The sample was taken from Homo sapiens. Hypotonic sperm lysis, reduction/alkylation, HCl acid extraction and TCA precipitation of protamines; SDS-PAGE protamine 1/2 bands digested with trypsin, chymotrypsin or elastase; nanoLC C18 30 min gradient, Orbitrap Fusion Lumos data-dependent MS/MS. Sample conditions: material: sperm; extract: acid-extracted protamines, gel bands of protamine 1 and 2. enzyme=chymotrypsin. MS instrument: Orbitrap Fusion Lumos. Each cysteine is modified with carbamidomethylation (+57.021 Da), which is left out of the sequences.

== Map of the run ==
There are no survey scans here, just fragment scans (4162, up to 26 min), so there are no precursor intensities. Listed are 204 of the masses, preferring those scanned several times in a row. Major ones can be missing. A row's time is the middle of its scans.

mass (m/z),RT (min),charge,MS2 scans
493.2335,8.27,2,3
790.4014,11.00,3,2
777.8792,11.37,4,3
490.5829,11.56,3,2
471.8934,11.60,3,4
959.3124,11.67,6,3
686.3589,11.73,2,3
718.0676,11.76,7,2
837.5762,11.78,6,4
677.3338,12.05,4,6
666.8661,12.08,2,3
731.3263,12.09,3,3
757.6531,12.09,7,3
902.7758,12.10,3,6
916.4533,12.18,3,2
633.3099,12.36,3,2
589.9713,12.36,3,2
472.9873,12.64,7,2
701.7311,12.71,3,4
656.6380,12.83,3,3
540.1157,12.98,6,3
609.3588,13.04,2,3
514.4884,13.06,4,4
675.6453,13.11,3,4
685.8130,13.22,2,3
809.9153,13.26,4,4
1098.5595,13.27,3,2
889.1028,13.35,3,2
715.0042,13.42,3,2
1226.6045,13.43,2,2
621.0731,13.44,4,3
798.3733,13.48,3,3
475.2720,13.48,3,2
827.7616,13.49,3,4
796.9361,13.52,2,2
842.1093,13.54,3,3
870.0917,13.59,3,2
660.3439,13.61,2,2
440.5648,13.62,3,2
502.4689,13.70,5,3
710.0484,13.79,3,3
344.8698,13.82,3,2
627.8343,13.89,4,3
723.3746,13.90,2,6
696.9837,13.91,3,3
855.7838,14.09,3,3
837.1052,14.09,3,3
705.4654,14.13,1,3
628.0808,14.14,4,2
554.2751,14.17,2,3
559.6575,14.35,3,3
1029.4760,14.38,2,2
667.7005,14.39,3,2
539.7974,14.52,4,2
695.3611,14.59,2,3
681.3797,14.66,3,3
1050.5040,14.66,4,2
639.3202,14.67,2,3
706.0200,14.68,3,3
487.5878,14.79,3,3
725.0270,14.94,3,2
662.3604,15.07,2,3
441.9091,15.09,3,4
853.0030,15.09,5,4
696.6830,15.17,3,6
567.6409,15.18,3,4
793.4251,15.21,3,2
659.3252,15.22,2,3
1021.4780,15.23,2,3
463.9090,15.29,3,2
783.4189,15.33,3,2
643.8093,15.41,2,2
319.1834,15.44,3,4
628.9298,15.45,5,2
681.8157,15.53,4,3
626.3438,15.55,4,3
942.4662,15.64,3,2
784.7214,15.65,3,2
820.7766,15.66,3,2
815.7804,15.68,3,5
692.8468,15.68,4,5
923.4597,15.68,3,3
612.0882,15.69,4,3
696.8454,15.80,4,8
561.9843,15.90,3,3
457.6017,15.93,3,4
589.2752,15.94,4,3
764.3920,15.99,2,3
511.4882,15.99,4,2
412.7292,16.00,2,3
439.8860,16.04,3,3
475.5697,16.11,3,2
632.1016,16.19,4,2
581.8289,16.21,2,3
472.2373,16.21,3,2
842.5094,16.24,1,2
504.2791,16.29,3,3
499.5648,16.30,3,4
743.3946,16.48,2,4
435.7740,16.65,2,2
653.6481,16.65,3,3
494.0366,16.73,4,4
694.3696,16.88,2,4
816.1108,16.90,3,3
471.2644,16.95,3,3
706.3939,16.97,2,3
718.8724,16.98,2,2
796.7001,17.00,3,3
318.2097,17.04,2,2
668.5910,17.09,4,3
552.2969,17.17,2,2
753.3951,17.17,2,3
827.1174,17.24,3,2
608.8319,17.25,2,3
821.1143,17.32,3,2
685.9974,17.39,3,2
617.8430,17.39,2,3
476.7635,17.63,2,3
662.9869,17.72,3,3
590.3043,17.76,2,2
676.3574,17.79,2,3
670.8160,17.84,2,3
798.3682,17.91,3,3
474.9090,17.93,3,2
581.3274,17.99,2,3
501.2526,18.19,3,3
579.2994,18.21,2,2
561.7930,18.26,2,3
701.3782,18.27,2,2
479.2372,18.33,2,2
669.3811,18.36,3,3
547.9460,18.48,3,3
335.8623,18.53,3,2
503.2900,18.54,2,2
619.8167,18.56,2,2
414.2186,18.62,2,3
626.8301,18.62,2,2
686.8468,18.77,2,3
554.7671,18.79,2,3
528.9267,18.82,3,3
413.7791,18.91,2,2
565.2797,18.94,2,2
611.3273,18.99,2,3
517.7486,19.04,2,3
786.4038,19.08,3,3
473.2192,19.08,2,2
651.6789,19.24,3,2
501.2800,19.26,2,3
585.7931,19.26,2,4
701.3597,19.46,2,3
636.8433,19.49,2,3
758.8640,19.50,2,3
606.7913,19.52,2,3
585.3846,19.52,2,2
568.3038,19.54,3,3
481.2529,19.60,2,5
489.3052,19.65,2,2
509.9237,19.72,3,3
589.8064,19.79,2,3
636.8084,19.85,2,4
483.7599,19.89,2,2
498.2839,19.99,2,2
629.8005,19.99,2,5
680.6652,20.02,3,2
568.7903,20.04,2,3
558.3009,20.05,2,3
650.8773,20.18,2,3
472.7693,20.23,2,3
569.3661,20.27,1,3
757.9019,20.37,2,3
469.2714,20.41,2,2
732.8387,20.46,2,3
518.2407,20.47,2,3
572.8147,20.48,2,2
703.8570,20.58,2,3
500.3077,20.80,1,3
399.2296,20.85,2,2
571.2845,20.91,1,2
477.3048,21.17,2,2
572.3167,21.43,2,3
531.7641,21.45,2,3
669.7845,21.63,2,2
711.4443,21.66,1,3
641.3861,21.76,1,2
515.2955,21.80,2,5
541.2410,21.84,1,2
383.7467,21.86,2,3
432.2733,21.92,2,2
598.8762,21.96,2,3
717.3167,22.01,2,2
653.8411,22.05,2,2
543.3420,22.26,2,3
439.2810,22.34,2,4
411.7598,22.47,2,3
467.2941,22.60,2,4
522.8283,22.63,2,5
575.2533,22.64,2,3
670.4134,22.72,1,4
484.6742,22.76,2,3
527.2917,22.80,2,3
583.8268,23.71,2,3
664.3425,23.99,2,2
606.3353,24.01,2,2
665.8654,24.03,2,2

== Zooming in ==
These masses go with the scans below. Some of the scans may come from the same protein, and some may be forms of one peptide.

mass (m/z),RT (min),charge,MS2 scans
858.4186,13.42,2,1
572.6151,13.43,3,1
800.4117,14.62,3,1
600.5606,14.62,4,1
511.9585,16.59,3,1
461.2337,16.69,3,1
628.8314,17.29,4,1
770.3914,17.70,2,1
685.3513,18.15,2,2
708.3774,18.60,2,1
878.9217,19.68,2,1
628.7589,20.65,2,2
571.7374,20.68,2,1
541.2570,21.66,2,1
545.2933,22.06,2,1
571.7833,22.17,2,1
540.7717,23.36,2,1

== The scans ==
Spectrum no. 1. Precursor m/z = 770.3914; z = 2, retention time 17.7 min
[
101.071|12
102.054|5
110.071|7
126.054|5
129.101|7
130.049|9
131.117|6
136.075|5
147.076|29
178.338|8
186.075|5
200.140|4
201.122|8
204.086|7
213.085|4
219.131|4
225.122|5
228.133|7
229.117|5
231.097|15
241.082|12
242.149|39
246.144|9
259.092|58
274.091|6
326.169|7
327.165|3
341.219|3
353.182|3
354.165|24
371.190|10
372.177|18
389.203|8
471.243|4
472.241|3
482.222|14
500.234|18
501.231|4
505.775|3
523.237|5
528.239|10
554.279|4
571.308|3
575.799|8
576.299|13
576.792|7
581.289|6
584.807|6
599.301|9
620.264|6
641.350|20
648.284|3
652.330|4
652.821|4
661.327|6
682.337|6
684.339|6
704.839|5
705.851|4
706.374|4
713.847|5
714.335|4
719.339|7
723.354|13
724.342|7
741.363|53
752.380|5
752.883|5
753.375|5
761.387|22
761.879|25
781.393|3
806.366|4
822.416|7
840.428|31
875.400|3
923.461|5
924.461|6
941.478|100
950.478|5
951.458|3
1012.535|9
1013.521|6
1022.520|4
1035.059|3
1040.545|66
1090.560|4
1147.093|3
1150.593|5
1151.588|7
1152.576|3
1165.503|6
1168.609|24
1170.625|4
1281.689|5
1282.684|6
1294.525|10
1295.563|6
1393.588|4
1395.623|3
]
Plausible peptides:
1. EELQVTVGRHGDSL (confidence 99%)
From: Keratin, type II cytoskeletal 2 epidermal (KRT2, P35908) (or a close relative), a common contaminant
Ion assignments:
* 219.131 = y2
* 528.239 = y5
* 684.339 = y6
* 741.363 = y7
* 371.190 = y7(2+)
* 840.428 = y8
* 941.478 = y9
* 471.243 = y9(2+)
* 1040.545 = y10
* 1168.609 = y11
* 584.807 = y11(2+)
* 1281.689 = y12
* 641.350 = y12(2+)
* 259.092 = b2
* 372.177 = b3
* 500.234 = b4
* 599.301 = b5
* 1012.535 = b9
* 661.327 = b12(2+)
* 704.839 = b13(2+)
* 201.122 = y2-18
* 723.354 = y7-18
* 724.342 = y7-17
* 822.416 = y8-18
* 923.461 = y9-18
* 924.461 = y9-17
* 1150.593 = y11-18
* 1151.588 = y11-17
* 575.799 = y11-18(2+)
* 576.299 = y11-17(2+)
* 241.082 = b2-18
* 354.165 = b3-18
* 482.222 = b4-18
* 581.289 = b5-18
* 682.337 = b6-18
* 652.330 = b12-18(2+)
* 652.821 = b12-17(2+)
* 102.054 = a1
* 231.097 = a2
* 472.241 = a4
* 571.308 = a5
* 761.387 = precursor-18(2+)
* 761.879 = precursor-17(2+)
* 200.140 = QV-28 internal
* 228.133 = QV internal
* 242.149 = LQ internal
* 341.219 = LQV internal
* 101.071 = Q immonium
* 110.071 = H immonium
* 1282.684 = y12 M+1

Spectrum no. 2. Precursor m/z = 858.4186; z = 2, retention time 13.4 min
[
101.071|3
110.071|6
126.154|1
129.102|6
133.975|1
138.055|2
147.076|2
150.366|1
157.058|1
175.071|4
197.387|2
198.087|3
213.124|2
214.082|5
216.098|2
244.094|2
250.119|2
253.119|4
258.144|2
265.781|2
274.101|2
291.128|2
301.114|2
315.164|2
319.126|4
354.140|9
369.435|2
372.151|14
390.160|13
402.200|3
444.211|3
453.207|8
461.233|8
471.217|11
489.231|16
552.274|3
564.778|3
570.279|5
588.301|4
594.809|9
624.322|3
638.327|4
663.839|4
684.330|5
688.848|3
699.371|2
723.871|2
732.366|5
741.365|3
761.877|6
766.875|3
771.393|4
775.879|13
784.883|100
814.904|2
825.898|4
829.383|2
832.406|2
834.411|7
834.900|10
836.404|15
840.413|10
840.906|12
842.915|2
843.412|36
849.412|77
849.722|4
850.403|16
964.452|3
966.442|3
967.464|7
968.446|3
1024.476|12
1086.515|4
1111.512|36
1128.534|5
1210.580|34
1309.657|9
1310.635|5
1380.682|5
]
Plausible peptides:
1. SSGSAVVSGGSRRSTSSF (confidence 99%)
From: Keratin, type II cytoskeletal 2 epidermal (KRT2, P35908) (or a close relative), a common contaminant
Ion assignments:
* 253.119 = y2
* 684.330 = y6
* 1128.534 = y11
* 564.778 = y11(2+)
* 663.839 = y13(2+)
* 699.371 = y14(2+)
* 771.393 = y16(2+)
* 814.904 = y17(2+)
* 175.071 = b2
* 319.126 = b4
* 390.160 = b5
* 489.231 = b6
* 588.301 = b7
* 732.366 = b9
* 594.809 = b13(2+)
* 638.327 = b14(2+)
* 688.848 = b15(2+)
* 775.879 = b17(2+)
* 967.464 = y9-17
* 1024.476 = y10-17
* 1111.512 = y11-17
* 1210.580 = y12-17
* 1309.657 = y13-17
* 1380.682 = y14-17
* 157.058 = b2-18
* 214.082 = b3-18
* 301.114 = b4-18
* 372.151 = b5-18
* 471.217 = b6-18
* 570.279 = b7-18
* 766.875 = b17-18(2+)
* 147.076 = a2
* 461.233 = a6
* 849.412 = precursor-18(2+)
* 198.087 = GSA-18 internal
* 216.098 = GSA internal
* 258.144 = SAV internal
* 315.164 = GSAV internal

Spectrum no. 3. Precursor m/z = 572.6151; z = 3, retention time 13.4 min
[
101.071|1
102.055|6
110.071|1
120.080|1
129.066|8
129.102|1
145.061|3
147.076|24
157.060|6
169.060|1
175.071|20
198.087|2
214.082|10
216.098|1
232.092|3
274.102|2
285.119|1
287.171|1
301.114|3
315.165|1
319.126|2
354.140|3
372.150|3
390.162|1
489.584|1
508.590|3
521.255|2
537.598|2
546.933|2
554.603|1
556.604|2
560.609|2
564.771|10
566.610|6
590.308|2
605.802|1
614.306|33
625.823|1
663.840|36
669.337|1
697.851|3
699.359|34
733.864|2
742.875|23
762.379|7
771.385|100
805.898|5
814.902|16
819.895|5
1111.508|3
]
Same neutral mass as scan 2, at another charge and at about the same time. The peaks in common include scan 2's b2, b4, b5, y11(2+), y13(2+), y14(2+), y16(2+) and y17(2+).
Plausible peptides:
1. SSGSAVVSGGSRRSTSSF (confidence 90%)
From: Keratin, type II cytoskeletal 2 epidermal (KRT2, P35908) (or a close relative), a common contaminant
Ion assignments:
* 521.255 = y10(2+)
* 564.771 = y11(2+)
* 614.306 = y12(2+)
* 663.840 = y13(2+)
* 699.359 = y14(2+)
* 742.875 = y15(2+)
* 771.385 = y16(2+)
* 814.902 = y17(2+)
* 175.071 = b2
* 232.092 = b3
* 319.126 = b4
* 390.162 = b5
* 1111.508 = y11-17
* 733.864 = y15-18(2+)
* 762.379 = y16-18(2+)
* 805.898 = y17-18(2+)
* 157.060 = b2-18
* 214.082 = b3-18
* 301.114 = b4-18
* 372.150 = b5-18
* 147.076 = a2
* 566.610 = precursor-18(3+)
* 145.061 = SG internal
* 198.087 = GSA-18 internal
* 216.098 = GSA internal
* 315.165 = GSAV internal
* 120.080 = F immonium

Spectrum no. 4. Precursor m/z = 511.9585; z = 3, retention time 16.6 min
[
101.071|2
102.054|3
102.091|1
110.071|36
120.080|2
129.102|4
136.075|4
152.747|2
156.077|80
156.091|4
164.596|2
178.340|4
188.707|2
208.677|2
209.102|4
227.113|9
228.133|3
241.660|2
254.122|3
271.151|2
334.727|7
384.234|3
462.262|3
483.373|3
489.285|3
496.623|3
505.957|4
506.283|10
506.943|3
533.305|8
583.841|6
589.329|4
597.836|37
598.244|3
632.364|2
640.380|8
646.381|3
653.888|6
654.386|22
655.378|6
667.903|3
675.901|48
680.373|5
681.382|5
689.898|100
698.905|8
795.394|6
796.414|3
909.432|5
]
Plausible peptides:
1. NRVIQRLQGEIAH (confidence 99%)
From: Keratin, type II cytoskeletal 2 epidermal (KRT2, P35908) (or a close relative), a common contaminant
Ion assignments:
* 156.077 = y1
* 227.113 = y2
* 632.364 = y11(2+)
* 271.151 = b2
* 384.234 = b6(2+)
* 597.836 = b10(2+)
* 654.386 = b11(2+)
* 689.898 = b12(2+)
* 209.102 = y2-18
* 254.122 = b2-17
* 589.329 = b10-17(2+)
* 681.382 = b12-17(2+)
* 505.957 = precursor-18(3+)
* 506.283 = precursor-17(3+)
* 101.071 = Q immonium
* 102.054 = E immonium
* 110.071 = H immonium

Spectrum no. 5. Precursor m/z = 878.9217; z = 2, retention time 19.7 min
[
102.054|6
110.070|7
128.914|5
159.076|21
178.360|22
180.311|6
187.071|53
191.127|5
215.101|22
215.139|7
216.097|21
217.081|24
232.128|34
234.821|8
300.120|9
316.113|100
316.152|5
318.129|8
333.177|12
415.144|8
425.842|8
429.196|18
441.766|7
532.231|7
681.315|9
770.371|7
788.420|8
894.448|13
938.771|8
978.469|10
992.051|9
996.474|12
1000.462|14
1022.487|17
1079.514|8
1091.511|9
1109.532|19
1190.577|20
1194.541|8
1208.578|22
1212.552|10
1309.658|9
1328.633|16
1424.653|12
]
Plausible peptides:
1. DAEISQIHQSVTDTNV (confidence 99%)
From: Keratin, type II cytoskeletal 2 epidermal (KRT2, P35908) (or a close relative), a common contaminant
Ion assignments:
* 232.128 = y2
* 333.177 = y3
* 1000.462 = y9
* 1328.633 = y12
* 187.071 = b2
* 316.113 = b3
* 429.196 = b4
* 894.448 = b8
* 1022.487 = b9
* 1109.532 = b10
* 1208.578 = b11
* 1309.658 = b12
* 1424.653 = b13
* 215.101 = y2-17
* 316.152 = y3-17
* 532.231 = y5-17
* 1091.511 = b10-18
* 1190.577 = b11-18
* 159.076 = a2
* 216.097 = SQ internal
* 217.081 = TD internal
* 300.120 = TDT-18 internal
* 318.129 = TDT internal
* 102.054 = E immonium
* 110.070 = H immonium

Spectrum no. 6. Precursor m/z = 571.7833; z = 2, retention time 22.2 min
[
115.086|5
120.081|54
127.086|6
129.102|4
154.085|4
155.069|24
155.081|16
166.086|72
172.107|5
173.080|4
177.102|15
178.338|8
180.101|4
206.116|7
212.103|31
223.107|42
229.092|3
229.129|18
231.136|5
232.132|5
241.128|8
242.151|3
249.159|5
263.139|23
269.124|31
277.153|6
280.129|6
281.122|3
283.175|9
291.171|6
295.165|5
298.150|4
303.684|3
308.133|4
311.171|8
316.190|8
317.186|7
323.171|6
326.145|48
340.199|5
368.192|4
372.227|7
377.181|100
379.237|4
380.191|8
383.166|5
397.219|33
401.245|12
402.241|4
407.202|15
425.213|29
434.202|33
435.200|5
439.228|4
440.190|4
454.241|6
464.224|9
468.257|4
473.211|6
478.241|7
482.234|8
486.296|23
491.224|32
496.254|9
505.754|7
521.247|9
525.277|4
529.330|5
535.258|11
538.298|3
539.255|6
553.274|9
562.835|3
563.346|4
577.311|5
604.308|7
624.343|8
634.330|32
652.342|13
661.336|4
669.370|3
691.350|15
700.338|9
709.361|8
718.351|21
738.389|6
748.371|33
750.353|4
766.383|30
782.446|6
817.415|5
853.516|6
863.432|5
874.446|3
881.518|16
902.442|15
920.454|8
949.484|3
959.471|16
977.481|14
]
Plausible peptides:
1. GGPGGVGGLGGPGGF (confidence 99%)
From: Keratin, type II cytoskeletal 2 epidermal (KRT2, P35908) (or a close relative), a common contaminant
Ion assignments:
* 166.086 = y1
* 223.107 = y2
* 280.129 = y3
* 377.181 = y4
* 434.202 = y5
* 491.224 = y6
* 604.308 = y7
* 661.336 = y8
* 718.351 = y9
* 817.415 = y10
* 874.446 = y11
* 212.103 = b3
* 269.124 = b4
* 326.145 = b5
* 425.213 = b6
* 482.234 = b7
* 539.255 = b8
* 652.342 = b9
* 709.361 = b10
* 766.383 = b11
* 863.432 = b12
* 920.454 = b13
* 977.481 = b14
* 308.133 = b5-18
* 407.202 = b6-18
* 464.224 = b7-18
* 521.247 = b8-18
* 634.330 = b9-18
* 691.350 = b10-18
* 748.371 = b11-18
* 902.442 = b13-18
* 959.471 = b14-18
* 241.128 = a4
* 298.150 = a5
* 397.219 = a6
* 454.241 = a7
* 624.343 = a9
* 738.389 = a11
* 949.484 = a14
* 127.086 = GP-28 internal
* 155.081 = GP internal
* 311.171 = PGGV internal
* 368.192 = PGGVG internal
* 120.081 = F immonium

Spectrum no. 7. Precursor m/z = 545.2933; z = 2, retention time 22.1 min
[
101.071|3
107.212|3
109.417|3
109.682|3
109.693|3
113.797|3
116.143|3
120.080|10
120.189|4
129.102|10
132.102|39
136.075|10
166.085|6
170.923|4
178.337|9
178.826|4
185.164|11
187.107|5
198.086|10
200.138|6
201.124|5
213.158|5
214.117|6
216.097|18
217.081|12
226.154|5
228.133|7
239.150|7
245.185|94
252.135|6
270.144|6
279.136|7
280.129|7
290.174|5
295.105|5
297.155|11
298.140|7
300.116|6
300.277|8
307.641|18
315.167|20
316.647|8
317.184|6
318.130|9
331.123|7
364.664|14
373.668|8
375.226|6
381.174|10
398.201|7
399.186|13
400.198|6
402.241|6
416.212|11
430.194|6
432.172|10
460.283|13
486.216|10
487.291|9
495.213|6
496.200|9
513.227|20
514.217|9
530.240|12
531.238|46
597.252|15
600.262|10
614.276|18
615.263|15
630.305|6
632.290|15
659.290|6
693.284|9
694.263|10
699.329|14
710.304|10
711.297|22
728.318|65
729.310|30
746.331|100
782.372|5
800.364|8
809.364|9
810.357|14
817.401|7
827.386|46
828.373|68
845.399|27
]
Plausible peptides:
1. QSVTDTNVIL (confidence 99%)
From: Keratin, type II cytoskeletal 2 epidermal (KRT2, P35908) (or a close relative), a common contaminant
Ion assignments:
* 132.102 = y1
* 245.185 = y2
* 216.097 = b2
* 315.167 = b3
* 416.212 = b4
* 531.238 = b5
* 632.290 = b6
* 746.331 = b7
* 845.399 = b8
* 198.086 = b2-18
* 297.155 = b3-18
* 298.140 = b3-17
* 398.201 = b4-18
* 399.186 = b4-17
* 513.227 = b5-18
* 514.217 = b5-17
* 614.276 = b6-18
* 615.263 = b6-17
* 728.318 = b7-18
* 729.310 = b7-17
* 827.386 = b8-18
* 828.373 = b8-17
* 101.071 = a1
* 817.401 = a8
* 185.164 = VI-28 internal
* 187.107 = SV internal
* 201.124 = VT internal
* 213.158 = VI internal
* 214.117 = NV internal
* 217.081 = TD internal
* 300.116 = TDT-18 internal
* 318.130 = TDT internal
* 331.123 = DTN internal
* 430.194 = DTNV internal
* 432.172 = TDTN internal

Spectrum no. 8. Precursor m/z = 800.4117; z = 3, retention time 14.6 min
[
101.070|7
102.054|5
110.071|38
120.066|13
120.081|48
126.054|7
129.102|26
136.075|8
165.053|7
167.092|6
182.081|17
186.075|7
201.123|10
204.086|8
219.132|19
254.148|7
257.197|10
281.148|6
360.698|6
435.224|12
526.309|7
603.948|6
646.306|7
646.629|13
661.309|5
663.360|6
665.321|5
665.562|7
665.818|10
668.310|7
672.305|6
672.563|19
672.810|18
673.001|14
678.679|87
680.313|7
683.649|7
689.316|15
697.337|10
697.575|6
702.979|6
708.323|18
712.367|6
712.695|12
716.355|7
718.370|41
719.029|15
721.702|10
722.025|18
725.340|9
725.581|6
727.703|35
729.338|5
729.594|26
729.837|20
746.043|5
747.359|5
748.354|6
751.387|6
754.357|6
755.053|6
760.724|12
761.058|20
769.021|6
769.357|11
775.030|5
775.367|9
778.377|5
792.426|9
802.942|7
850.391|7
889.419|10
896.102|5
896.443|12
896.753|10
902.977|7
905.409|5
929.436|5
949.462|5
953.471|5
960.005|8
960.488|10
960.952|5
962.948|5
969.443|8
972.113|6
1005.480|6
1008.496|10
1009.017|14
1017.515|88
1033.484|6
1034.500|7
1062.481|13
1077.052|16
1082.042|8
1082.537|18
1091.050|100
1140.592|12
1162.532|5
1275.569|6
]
Plausible peptides:
1. KKKYEDEINKRTAAENDFVT (confidence 90%)
From: Keratin, type II cytoskeletal 2 epidermal (KRT2, P35908) (or a close relative), a common contaminant
Ion assignments:
* 120.066 = y1
* 219.132 = y2
* 257.197 = b2
* 129.102 = b2(2+)
* 792.426 = b6
* 802.942 = b13(2+)
* 902.977 = b15(2+)
* 960.005 = b16(2+)
* 1017.515 = b17(2+)
* 1091.050 = b18(2+)
* 1140.592 = b19(2+)
* 102.054 = y1-18
* 201.123 = y2-18
* 1082.042 = b18-18(2+)
* 1082.537 = b18-17(2+)
* 120.081 = F immonium
* 136.075 = Y immonium

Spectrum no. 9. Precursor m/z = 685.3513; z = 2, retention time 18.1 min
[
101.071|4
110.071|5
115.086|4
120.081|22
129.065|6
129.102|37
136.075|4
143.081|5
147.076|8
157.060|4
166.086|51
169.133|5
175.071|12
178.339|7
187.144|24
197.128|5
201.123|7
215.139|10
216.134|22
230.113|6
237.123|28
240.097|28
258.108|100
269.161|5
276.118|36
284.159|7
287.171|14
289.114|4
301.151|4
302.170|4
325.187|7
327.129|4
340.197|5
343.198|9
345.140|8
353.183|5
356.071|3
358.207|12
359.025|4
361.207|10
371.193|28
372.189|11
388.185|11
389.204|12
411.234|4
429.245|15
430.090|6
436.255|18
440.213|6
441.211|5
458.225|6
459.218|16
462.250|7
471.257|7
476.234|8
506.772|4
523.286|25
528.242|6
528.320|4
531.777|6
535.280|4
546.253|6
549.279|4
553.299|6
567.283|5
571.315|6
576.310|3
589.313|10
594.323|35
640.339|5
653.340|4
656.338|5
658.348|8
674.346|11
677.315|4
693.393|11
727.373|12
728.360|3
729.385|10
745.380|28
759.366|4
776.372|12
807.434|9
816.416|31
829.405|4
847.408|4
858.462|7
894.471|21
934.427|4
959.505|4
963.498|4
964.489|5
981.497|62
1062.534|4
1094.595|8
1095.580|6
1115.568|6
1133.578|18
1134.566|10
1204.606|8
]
Plausible peptides:
1. SSTISSNVASKAAF (confidence 99%)
From: Keratin, type II cytoskeletal 2 epidermal (KRT2, P35908) (or a close relative), a common contaminant
Ion assignments:
* 166.086 = y1
* 237.123 = y2
* 436.255 = y4
* 523.286 = y5
* 594.323 = y6
* 693.393 = y7
* 807.434 = y8
* 894.471 = y9
* 981.497 = y10
* 175.071 = b2
* 276.118 = b3
* 389.204 = b4
* 476.234 = b5
* 677.315 = b7
* 776.372 = b8
* 847.408 = b9
* 1062.534 = b11
* 531.777 = b11(2+)
* 1133.578 = b12
* 1204.606 = b13
* 576.310 = y6-18
* 963.498 = y10-18
* 589.313 = y12-18(2+)
* 157.060 = b2-18
* 258.108 = b3-18
* 371.193 = b4-18
* 458.225 = b5-18
* 829.405 = b9-18
* 1115.568 = b12-18
* 147.076 = a2
* 361.207 = a4
* 115.086 = AA-28 internal
* 143.081 = AA internal
* 187.144 = TI-28 internal
* 197.128 = TI-18 internal
* 201.123 = IS internal
* 215.139 = TI internal
* 216.134 = SK internal
* 269.161 = ASK-18 internal
* 284.159 = STI-18 internal
* 287.171 = ASK internal
* 289.114 = SSN internal
* 301.151 = SNV internal
* 302.170 = STI internal
* 358.207 = ASKA internal
* 372.189 = SNVA internal
* 388.185 = SSNV internal
* 120.081 = F immonium

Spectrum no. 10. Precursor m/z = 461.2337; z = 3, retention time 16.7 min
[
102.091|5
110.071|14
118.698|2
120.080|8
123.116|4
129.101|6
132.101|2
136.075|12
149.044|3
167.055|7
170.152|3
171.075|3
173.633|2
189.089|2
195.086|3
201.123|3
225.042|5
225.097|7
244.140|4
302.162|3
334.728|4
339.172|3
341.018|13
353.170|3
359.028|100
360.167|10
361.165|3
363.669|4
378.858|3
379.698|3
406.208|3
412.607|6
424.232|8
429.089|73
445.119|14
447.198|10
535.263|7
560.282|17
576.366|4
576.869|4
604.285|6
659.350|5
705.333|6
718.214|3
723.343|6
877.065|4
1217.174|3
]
Plausible peptides:
1. SRYQSTVISHGF (confidence 99%)
From: Sperm-associated microtubule inner protein 10 (SPMIP10, Q6ZNM6)
Ion assignments:
* 360.167 = y3
* 447.198 = y4
* 560.282 = y5
* 659.350 = y6
* 244.140 = b2
* 535.263 = b4
* 723.343 = b6
* 604.285 = b5-18
* 705.333 = b6-18
* 353.170 = b6-18(2+)
* 110.071 = H immonium
* 120.080 = F immonium
* 136.075 = Y immonium

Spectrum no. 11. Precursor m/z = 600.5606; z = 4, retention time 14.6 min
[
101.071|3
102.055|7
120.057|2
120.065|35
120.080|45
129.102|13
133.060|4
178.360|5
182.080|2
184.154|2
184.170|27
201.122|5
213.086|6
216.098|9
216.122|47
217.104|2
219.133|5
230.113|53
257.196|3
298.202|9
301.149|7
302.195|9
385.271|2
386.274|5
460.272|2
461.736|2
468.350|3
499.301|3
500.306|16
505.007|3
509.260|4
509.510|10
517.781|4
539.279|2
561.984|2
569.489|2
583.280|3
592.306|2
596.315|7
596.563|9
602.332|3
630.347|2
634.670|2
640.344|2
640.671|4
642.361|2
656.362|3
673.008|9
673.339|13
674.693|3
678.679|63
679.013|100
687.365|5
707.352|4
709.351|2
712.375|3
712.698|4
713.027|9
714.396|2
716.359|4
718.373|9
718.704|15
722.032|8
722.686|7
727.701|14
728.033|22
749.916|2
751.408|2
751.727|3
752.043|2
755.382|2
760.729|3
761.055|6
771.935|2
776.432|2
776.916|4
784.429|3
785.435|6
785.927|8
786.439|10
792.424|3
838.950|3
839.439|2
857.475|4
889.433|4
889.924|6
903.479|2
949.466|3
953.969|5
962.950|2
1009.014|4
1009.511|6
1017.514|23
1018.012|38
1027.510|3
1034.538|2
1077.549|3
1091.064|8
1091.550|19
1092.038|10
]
The same neutral mass as scan 8, at another charge and at about the same time. Shared peaks include scan 8's b2, b2(2+), b6, b17(2+), b18(2+), y1 and y2.
Plausible peptides:
1. KKKYEDEINKRTAAENDFVT (confidence 90%)
From: Keratin, type II cytoskeletal 2 epidermal (KRT2, P35908) (or a close relative), a common contaminant
Ion assignments:
* 120.065 = y1
* 219.133 = y2
* 257.196 = b2
* 129.102 = b2(2+)
* 792.424 = b6
* 1034.538 = b8
* 517.781 = b8(2+)
* 602.332 = b15(3+)
* 640.344 = b16(3+)
* 1017.514 = b17(2+)
* 678.679 = b17(3+)
* 1091.064 = b18(2+)
* 727.701 = b18(3+)
* 760.729 = b19(3+)
* 102.055 = y1-18
* 201.122 = y2-18
* 509.260 = b8-17(2+)
* 630.347 = b10-17(2+)
* 1009.014 = b17-17(2+)
* 596.315 = precursor-17(4+)
* 120.080 = F immonium
* 596.563 = precursor-17(4+) M+1
* 679.013 = b17(3+) M+1
* 728.033 = b18(3+) M+1
* 1009.511 = b17-17(2+) M+1
* 1018.012 = b17(2+) M+1

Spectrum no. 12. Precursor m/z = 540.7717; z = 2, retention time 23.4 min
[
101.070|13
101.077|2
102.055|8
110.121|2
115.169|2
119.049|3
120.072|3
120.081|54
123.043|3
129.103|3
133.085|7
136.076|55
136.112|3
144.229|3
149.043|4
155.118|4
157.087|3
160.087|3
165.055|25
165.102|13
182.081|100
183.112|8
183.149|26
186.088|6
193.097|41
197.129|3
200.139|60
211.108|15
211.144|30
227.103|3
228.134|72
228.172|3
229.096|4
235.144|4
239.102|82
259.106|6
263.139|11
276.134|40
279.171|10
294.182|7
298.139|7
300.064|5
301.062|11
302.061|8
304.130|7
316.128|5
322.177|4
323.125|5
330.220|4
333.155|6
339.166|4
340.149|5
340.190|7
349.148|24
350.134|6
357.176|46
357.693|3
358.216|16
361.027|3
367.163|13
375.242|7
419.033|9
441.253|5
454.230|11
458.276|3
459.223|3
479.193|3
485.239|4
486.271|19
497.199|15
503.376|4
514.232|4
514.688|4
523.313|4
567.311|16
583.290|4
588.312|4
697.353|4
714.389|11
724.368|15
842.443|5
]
Plausible peptides:
1. NLEPIFQGY (confidence 99%)
From: Keratin, type II cytoskeletal 2 epidermal (KRT2, P35908) (or a close relative), a common contaminant
Ion assignments:
* 182.081 = y1
* 239.102 = y2
* 367.163 = y3
* 514.232 = y4
* 724.368 = y6
* 228.134 = b2
* 357.176 = b3
* 454.230 = b4
* 567.311 = b5
* 714.389 = b6
* 842.443 = b7
* 349.148 = y3-18
* 350.134 = y3-17
* 497.199 = y4-17
* 211.108 = b2-17
* 339.166 = b3-18
* 340.149 = b3-17
* 697.353 = b6-17
* 200.139 = a2
* 183.149 = PI-28 internal
* 186.088 = QG internal
* 211.144 = PI internal
* 227.103 = EP internal
* 276.134 = FQ internal
* 333.155 = FQG internal
* 486.271 = PIFQ internal
* 101.070 = Q immonium
* 102.055 = E immonium
* 120.081 = F immonium
* 136.076 = Y immonium

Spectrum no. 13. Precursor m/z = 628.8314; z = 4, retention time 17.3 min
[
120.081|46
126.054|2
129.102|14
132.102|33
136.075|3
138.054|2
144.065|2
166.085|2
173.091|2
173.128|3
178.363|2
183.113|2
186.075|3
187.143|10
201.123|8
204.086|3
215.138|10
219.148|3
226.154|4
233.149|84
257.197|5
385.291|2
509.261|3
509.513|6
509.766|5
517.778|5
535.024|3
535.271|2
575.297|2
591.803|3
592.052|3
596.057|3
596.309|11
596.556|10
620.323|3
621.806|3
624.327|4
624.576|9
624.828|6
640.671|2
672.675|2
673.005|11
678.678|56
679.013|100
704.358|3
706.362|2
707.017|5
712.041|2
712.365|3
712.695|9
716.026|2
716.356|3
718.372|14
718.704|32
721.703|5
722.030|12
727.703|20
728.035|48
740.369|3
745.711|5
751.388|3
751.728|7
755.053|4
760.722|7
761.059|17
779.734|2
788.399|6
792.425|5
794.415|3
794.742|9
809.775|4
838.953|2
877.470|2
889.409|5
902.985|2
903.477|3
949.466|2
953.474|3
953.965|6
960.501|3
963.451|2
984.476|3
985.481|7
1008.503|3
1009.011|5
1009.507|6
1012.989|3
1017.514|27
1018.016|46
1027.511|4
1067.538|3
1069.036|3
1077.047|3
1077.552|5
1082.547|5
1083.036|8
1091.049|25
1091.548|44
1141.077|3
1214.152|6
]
Against scan 11, this peptide measures about 113.08 Da heavier. The peaks in common include scan 11's b2(2+), b6, b8(2+), b17(2+), b17(3+), b18(2+), b18(3+) and b19(3+). Shifted by that mass: that scan's y1 to 233.149 (y2 here).
Plausible peptides:
1. KKKYEDEINKRTAAENDFVTL (confidence 90%)
From: Keratin, type II cytoskeletal 2 epidermal (KRT2, P35908) (or a close relative), a common contaminant
Ion assignments:
* 132.102 = y1
* 233.149 = y2
* 257.197 = b2
* 129.102 = b2(2+)
* 385.291 = b3
* 792.425 = b6
* 517.778 = b8(2+)
* 902.985 = b15(2+)
* 1017.514 = b17(2+)
* 678.678 = b17(3+)
* 1091.049 = b18(2+)
* 727.703 = b18(3+)
* 760.722 = b19(3+)
* 794.415 = b20(3+)
* 215.138 = y2-18
* 509.261 = b8-17(2+)
* 1008.503 = b17-18(2+)
* 1009.011 = b17-17(2+)
* 624.327 = precursor-18(4+)
* 624.576 = precursor-17(4+)
* 120.081 = F immonium
* 136.075 = Y immonium
* 624.828 = precursor-17(4+) M+1
* 679.013 = b17(3+) M+1
* 728.035 = b18(3+) M+1
* 761.059 = b19(3+) M+1
* 1009.507 = b17-17(2+) M+1
* 1018.016 = b17(2+) M+1
* 1091.548 = b18(2+) M+1

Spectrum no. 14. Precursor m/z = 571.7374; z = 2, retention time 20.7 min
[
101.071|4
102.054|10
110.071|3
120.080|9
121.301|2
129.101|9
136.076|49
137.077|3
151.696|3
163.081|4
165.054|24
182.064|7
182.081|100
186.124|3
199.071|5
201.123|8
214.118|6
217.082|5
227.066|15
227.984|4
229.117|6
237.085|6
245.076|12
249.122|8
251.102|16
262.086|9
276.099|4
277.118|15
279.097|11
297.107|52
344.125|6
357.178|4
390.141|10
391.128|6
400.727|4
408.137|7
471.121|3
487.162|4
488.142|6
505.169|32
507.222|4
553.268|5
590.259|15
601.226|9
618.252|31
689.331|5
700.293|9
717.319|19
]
Plausible peptides:
1. NM(ox)QDLVEDY (confidence 99%)
From: Keratin, type II cytoskeletal 2 epidermal (KRT2, P35908) (or a close relative), a common contaminant
Ion assignments:
* 182.081 = y1
* 297.107 = y2
* 262.086 = b2
* 390.141 = b3
* 505.169 = b4
* 618.252 = b5
* 717.319 = b6
* 279.097 = y2-18
* 408.137 = y3-18
* 487.162 = b4-18
* 488.142 = b4-17
* 601.226 = b5-17
* 700.293 = b6-17
* 590.259 = a5
* 201.123 = DL-28 internal
* 217.082 = ED-28 internal
* 227.066 = ED-18 internal
* 229.117 = DL internal
* 245.076 = ED internal
* 276.099 = M(ox)Q internal
* 357.178 = QDL internal
* 391.128 = M(ox)QD internal
* 101.071 = Q immonium
* 102.054 = E immonium
* 136.076 = Y immonium

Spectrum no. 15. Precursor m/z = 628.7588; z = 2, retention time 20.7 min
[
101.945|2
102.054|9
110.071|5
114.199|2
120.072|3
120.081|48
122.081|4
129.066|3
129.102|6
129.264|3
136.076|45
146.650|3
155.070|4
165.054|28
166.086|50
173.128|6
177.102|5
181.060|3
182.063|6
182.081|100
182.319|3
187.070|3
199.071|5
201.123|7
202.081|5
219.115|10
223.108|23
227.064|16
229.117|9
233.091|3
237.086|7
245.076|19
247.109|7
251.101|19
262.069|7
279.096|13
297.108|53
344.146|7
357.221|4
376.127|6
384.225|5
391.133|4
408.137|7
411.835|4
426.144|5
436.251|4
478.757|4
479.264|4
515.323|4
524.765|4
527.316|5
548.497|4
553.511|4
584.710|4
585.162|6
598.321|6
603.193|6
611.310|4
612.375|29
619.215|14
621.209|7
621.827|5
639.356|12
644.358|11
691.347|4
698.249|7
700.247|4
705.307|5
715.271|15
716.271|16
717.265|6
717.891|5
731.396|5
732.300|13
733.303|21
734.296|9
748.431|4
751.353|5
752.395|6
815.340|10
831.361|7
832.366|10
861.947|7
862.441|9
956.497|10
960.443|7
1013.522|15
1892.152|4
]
Compared with scan 14, the neutral mass is about 114.04 Da heavier. Recurring here: scan 14's y1 and y2. Shifted by that mass: that scan's b2 to 376.127 (b3 here), b4 to 619.215 (b5 here), b5 to 732.300 (b6 here), b6 to 831.361 (b7 here).
Plausible peptides:
1. NNM(ox)QDLVEDY (confidence 99%)
From: Keratin, type II cytoskeletal 2 epidermal (KRT2, P35908) (or a close relative), a common contaminant
Ion assignments:
* 182.081 = y1
* 297.108 = y2
* 426.144 = y3
* 376.127 = b3
* 619.215 = b5
* 732.300 = b6
* 831.361 = b7
* 279.096 = y2-18
* 408.137 = y3-18
* 715.271 = b6-17
* 344.146 = VED internal
* 102.054 = E immonium
* 136.076 = Y immonium

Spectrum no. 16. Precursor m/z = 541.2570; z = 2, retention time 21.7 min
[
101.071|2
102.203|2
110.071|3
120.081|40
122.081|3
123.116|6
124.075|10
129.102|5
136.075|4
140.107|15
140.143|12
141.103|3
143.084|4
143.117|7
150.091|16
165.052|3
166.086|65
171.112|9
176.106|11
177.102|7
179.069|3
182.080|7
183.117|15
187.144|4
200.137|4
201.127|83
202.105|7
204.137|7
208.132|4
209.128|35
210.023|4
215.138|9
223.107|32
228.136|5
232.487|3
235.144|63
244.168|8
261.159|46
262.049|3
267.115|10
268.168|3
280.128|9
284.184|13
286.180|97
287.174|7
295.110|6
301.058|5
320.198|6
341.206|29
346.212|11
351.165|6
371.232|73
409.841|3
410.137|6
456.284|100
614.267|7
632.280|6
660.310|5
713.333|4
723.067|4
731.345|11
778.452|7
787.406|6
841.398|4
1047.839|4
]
Plausible peptides:
1. VAGGGGGFGAAGGF (confidence 99%)
From: Keratin, type II cytoskeletal 2 epidermal (KRT2, P35908) (or a close relative), a common contaminant
Ion assignments:
* 166.086 = y1
* 223.107 = y2
* 280.128 = y3
* 351.165 = y4
* 171.112 = b2
* 228.136 = b3
* 660.310 = b9
* 731.345 = b10
* 713.333 = b10-18
* 841.398 = b12-18
* 143.117 = a2
* 200.137 = a3
* 120.081 = F immonium

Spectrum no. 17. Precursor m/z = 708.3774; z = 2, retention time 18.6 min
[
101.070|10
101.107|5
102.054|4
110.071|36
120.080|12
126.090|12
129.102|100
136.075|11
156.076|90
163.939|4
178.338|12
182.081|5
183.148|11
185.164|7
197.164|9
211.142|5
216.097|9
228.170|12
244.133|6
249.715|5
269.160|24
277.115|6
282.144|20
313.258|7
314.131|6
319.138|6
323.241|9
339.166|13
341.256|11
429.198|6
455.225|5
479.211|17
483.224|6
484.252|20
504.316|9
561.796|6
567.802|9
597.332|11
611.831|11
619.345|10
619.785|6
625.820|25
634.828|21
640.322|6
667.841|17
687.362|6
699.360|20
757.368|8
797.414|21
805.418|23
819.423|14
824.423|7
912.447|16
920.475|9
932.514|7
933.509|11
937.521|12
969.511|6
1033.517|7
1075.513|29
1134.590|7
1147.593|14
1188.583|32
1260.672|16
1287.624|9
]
Plausible peptides:
1. KVLYDAEISQIH (confidence 99%)
From: Keratin, type II cytoskeletal 2 epidermal (KRT2, P35908) (or a close relative), a common contaminant
Ion assignments:
* 156.076 = y1
* 269.160 = y2
* 484.252 = y4
* 597.332 = y5
* 797.414 = y7
* 912.447 = y8
* 1075.513 = y9
* 1188.583 = y10
* 228.170 = b2
* 341.256 = b3
* 504.316 = b4
* 619.345 = b5
* 819.423 = b7
* 932.514 = b8
* 1147.593 = b10
* 1260.672 = b11
* 211.142 = b2-17
* 323.241 = b3-18
* 101.107 = a1
* 313.258 = a3
* 216.097 = SQ internal
* 429.198 = DAEI internal
* 101.070 = Q immonium
* 102.054 = E immonium
* 110.071 = H immonium
* 136.075 = Y immonium

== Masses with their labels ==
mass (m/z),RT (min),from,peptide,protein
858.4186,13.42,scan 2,SSGSAVVSGGSRRSTSSF,"KRT2 (or a close relative), a contaminant"
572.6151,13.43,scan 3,SSGSAVVSGGSRRSTSSF,"KRT2 (or a close relative), a contaminant"
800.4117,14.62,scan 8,KKKYEDEINKRTAAENDFVT,"KRT2 (or a close relative), a contaminant"
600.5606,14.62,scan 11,KKKYEDEINKRTAAENDFVT,"KRT2 (or a close relative), a contaminant"
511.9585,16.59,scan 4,NRVIQRLQGEIAH,"KRT2 (or a close relative), a contaminant"
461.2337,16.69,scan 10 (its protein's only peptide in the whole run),SRYQSTVISHGF,SPMIP10 (rests on one peptide)
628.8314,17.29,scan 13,KKKYEDEINKRTAAENDFVTL,"KRT2 (or a close relative), a contaminant"
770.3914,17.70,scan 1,EELQVTVGRHGDSL,"KRT2 (or a close relative), a contaminant"
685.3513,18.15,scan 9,SSTISSNVASKAAF,"KRT2 (or a close relative), a contaminant"
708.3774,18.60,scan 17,KVLYDAEISQIH,"KRT2 (or a close relative), a contaminant"
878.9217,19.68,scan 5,DAEISQIHQSVTDTNV,"KRT2 (or a close relative), a contaminant"
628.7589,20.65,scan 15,NNM(ox)QDLVEDY,"KRT2 (or a close relative), a contaminant"
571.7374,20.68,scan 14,NM(ox)QDLVEDY,"KRT2 (or a close relative), a contaminant"
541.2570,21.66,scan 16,VAGGGGGFGAAGGF,"KRT2 (or a close relative), a contaminant"
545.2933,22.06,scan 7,QSVTDTNVIL,"KRT2 (or a close relative), a contaminant"
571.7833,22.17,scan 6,GGPGGVGGLGGPGGF,"KRT2 (or a close relative), a contaminant"
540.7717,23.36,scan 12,NLEPIFQGY,"KRT2 (or a close relative), a contaminant"

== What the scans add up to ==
- Scans 1, 2, 3, 4, 5, 6, 7, 8, 9, 11, 12, 13, 14, 15, 16 and 17: 14 peptides of Keratin, type II cytoskeletal 2 epidermal (KRT2, P35908), a common contaminant. These scans cover residues 23-40, 76-89, 127-141, 224-232, 255-285, 314-335, 376-389, 400-412 and 505-518 of its 639 residues. 1 of the peptides could also come from a close relative.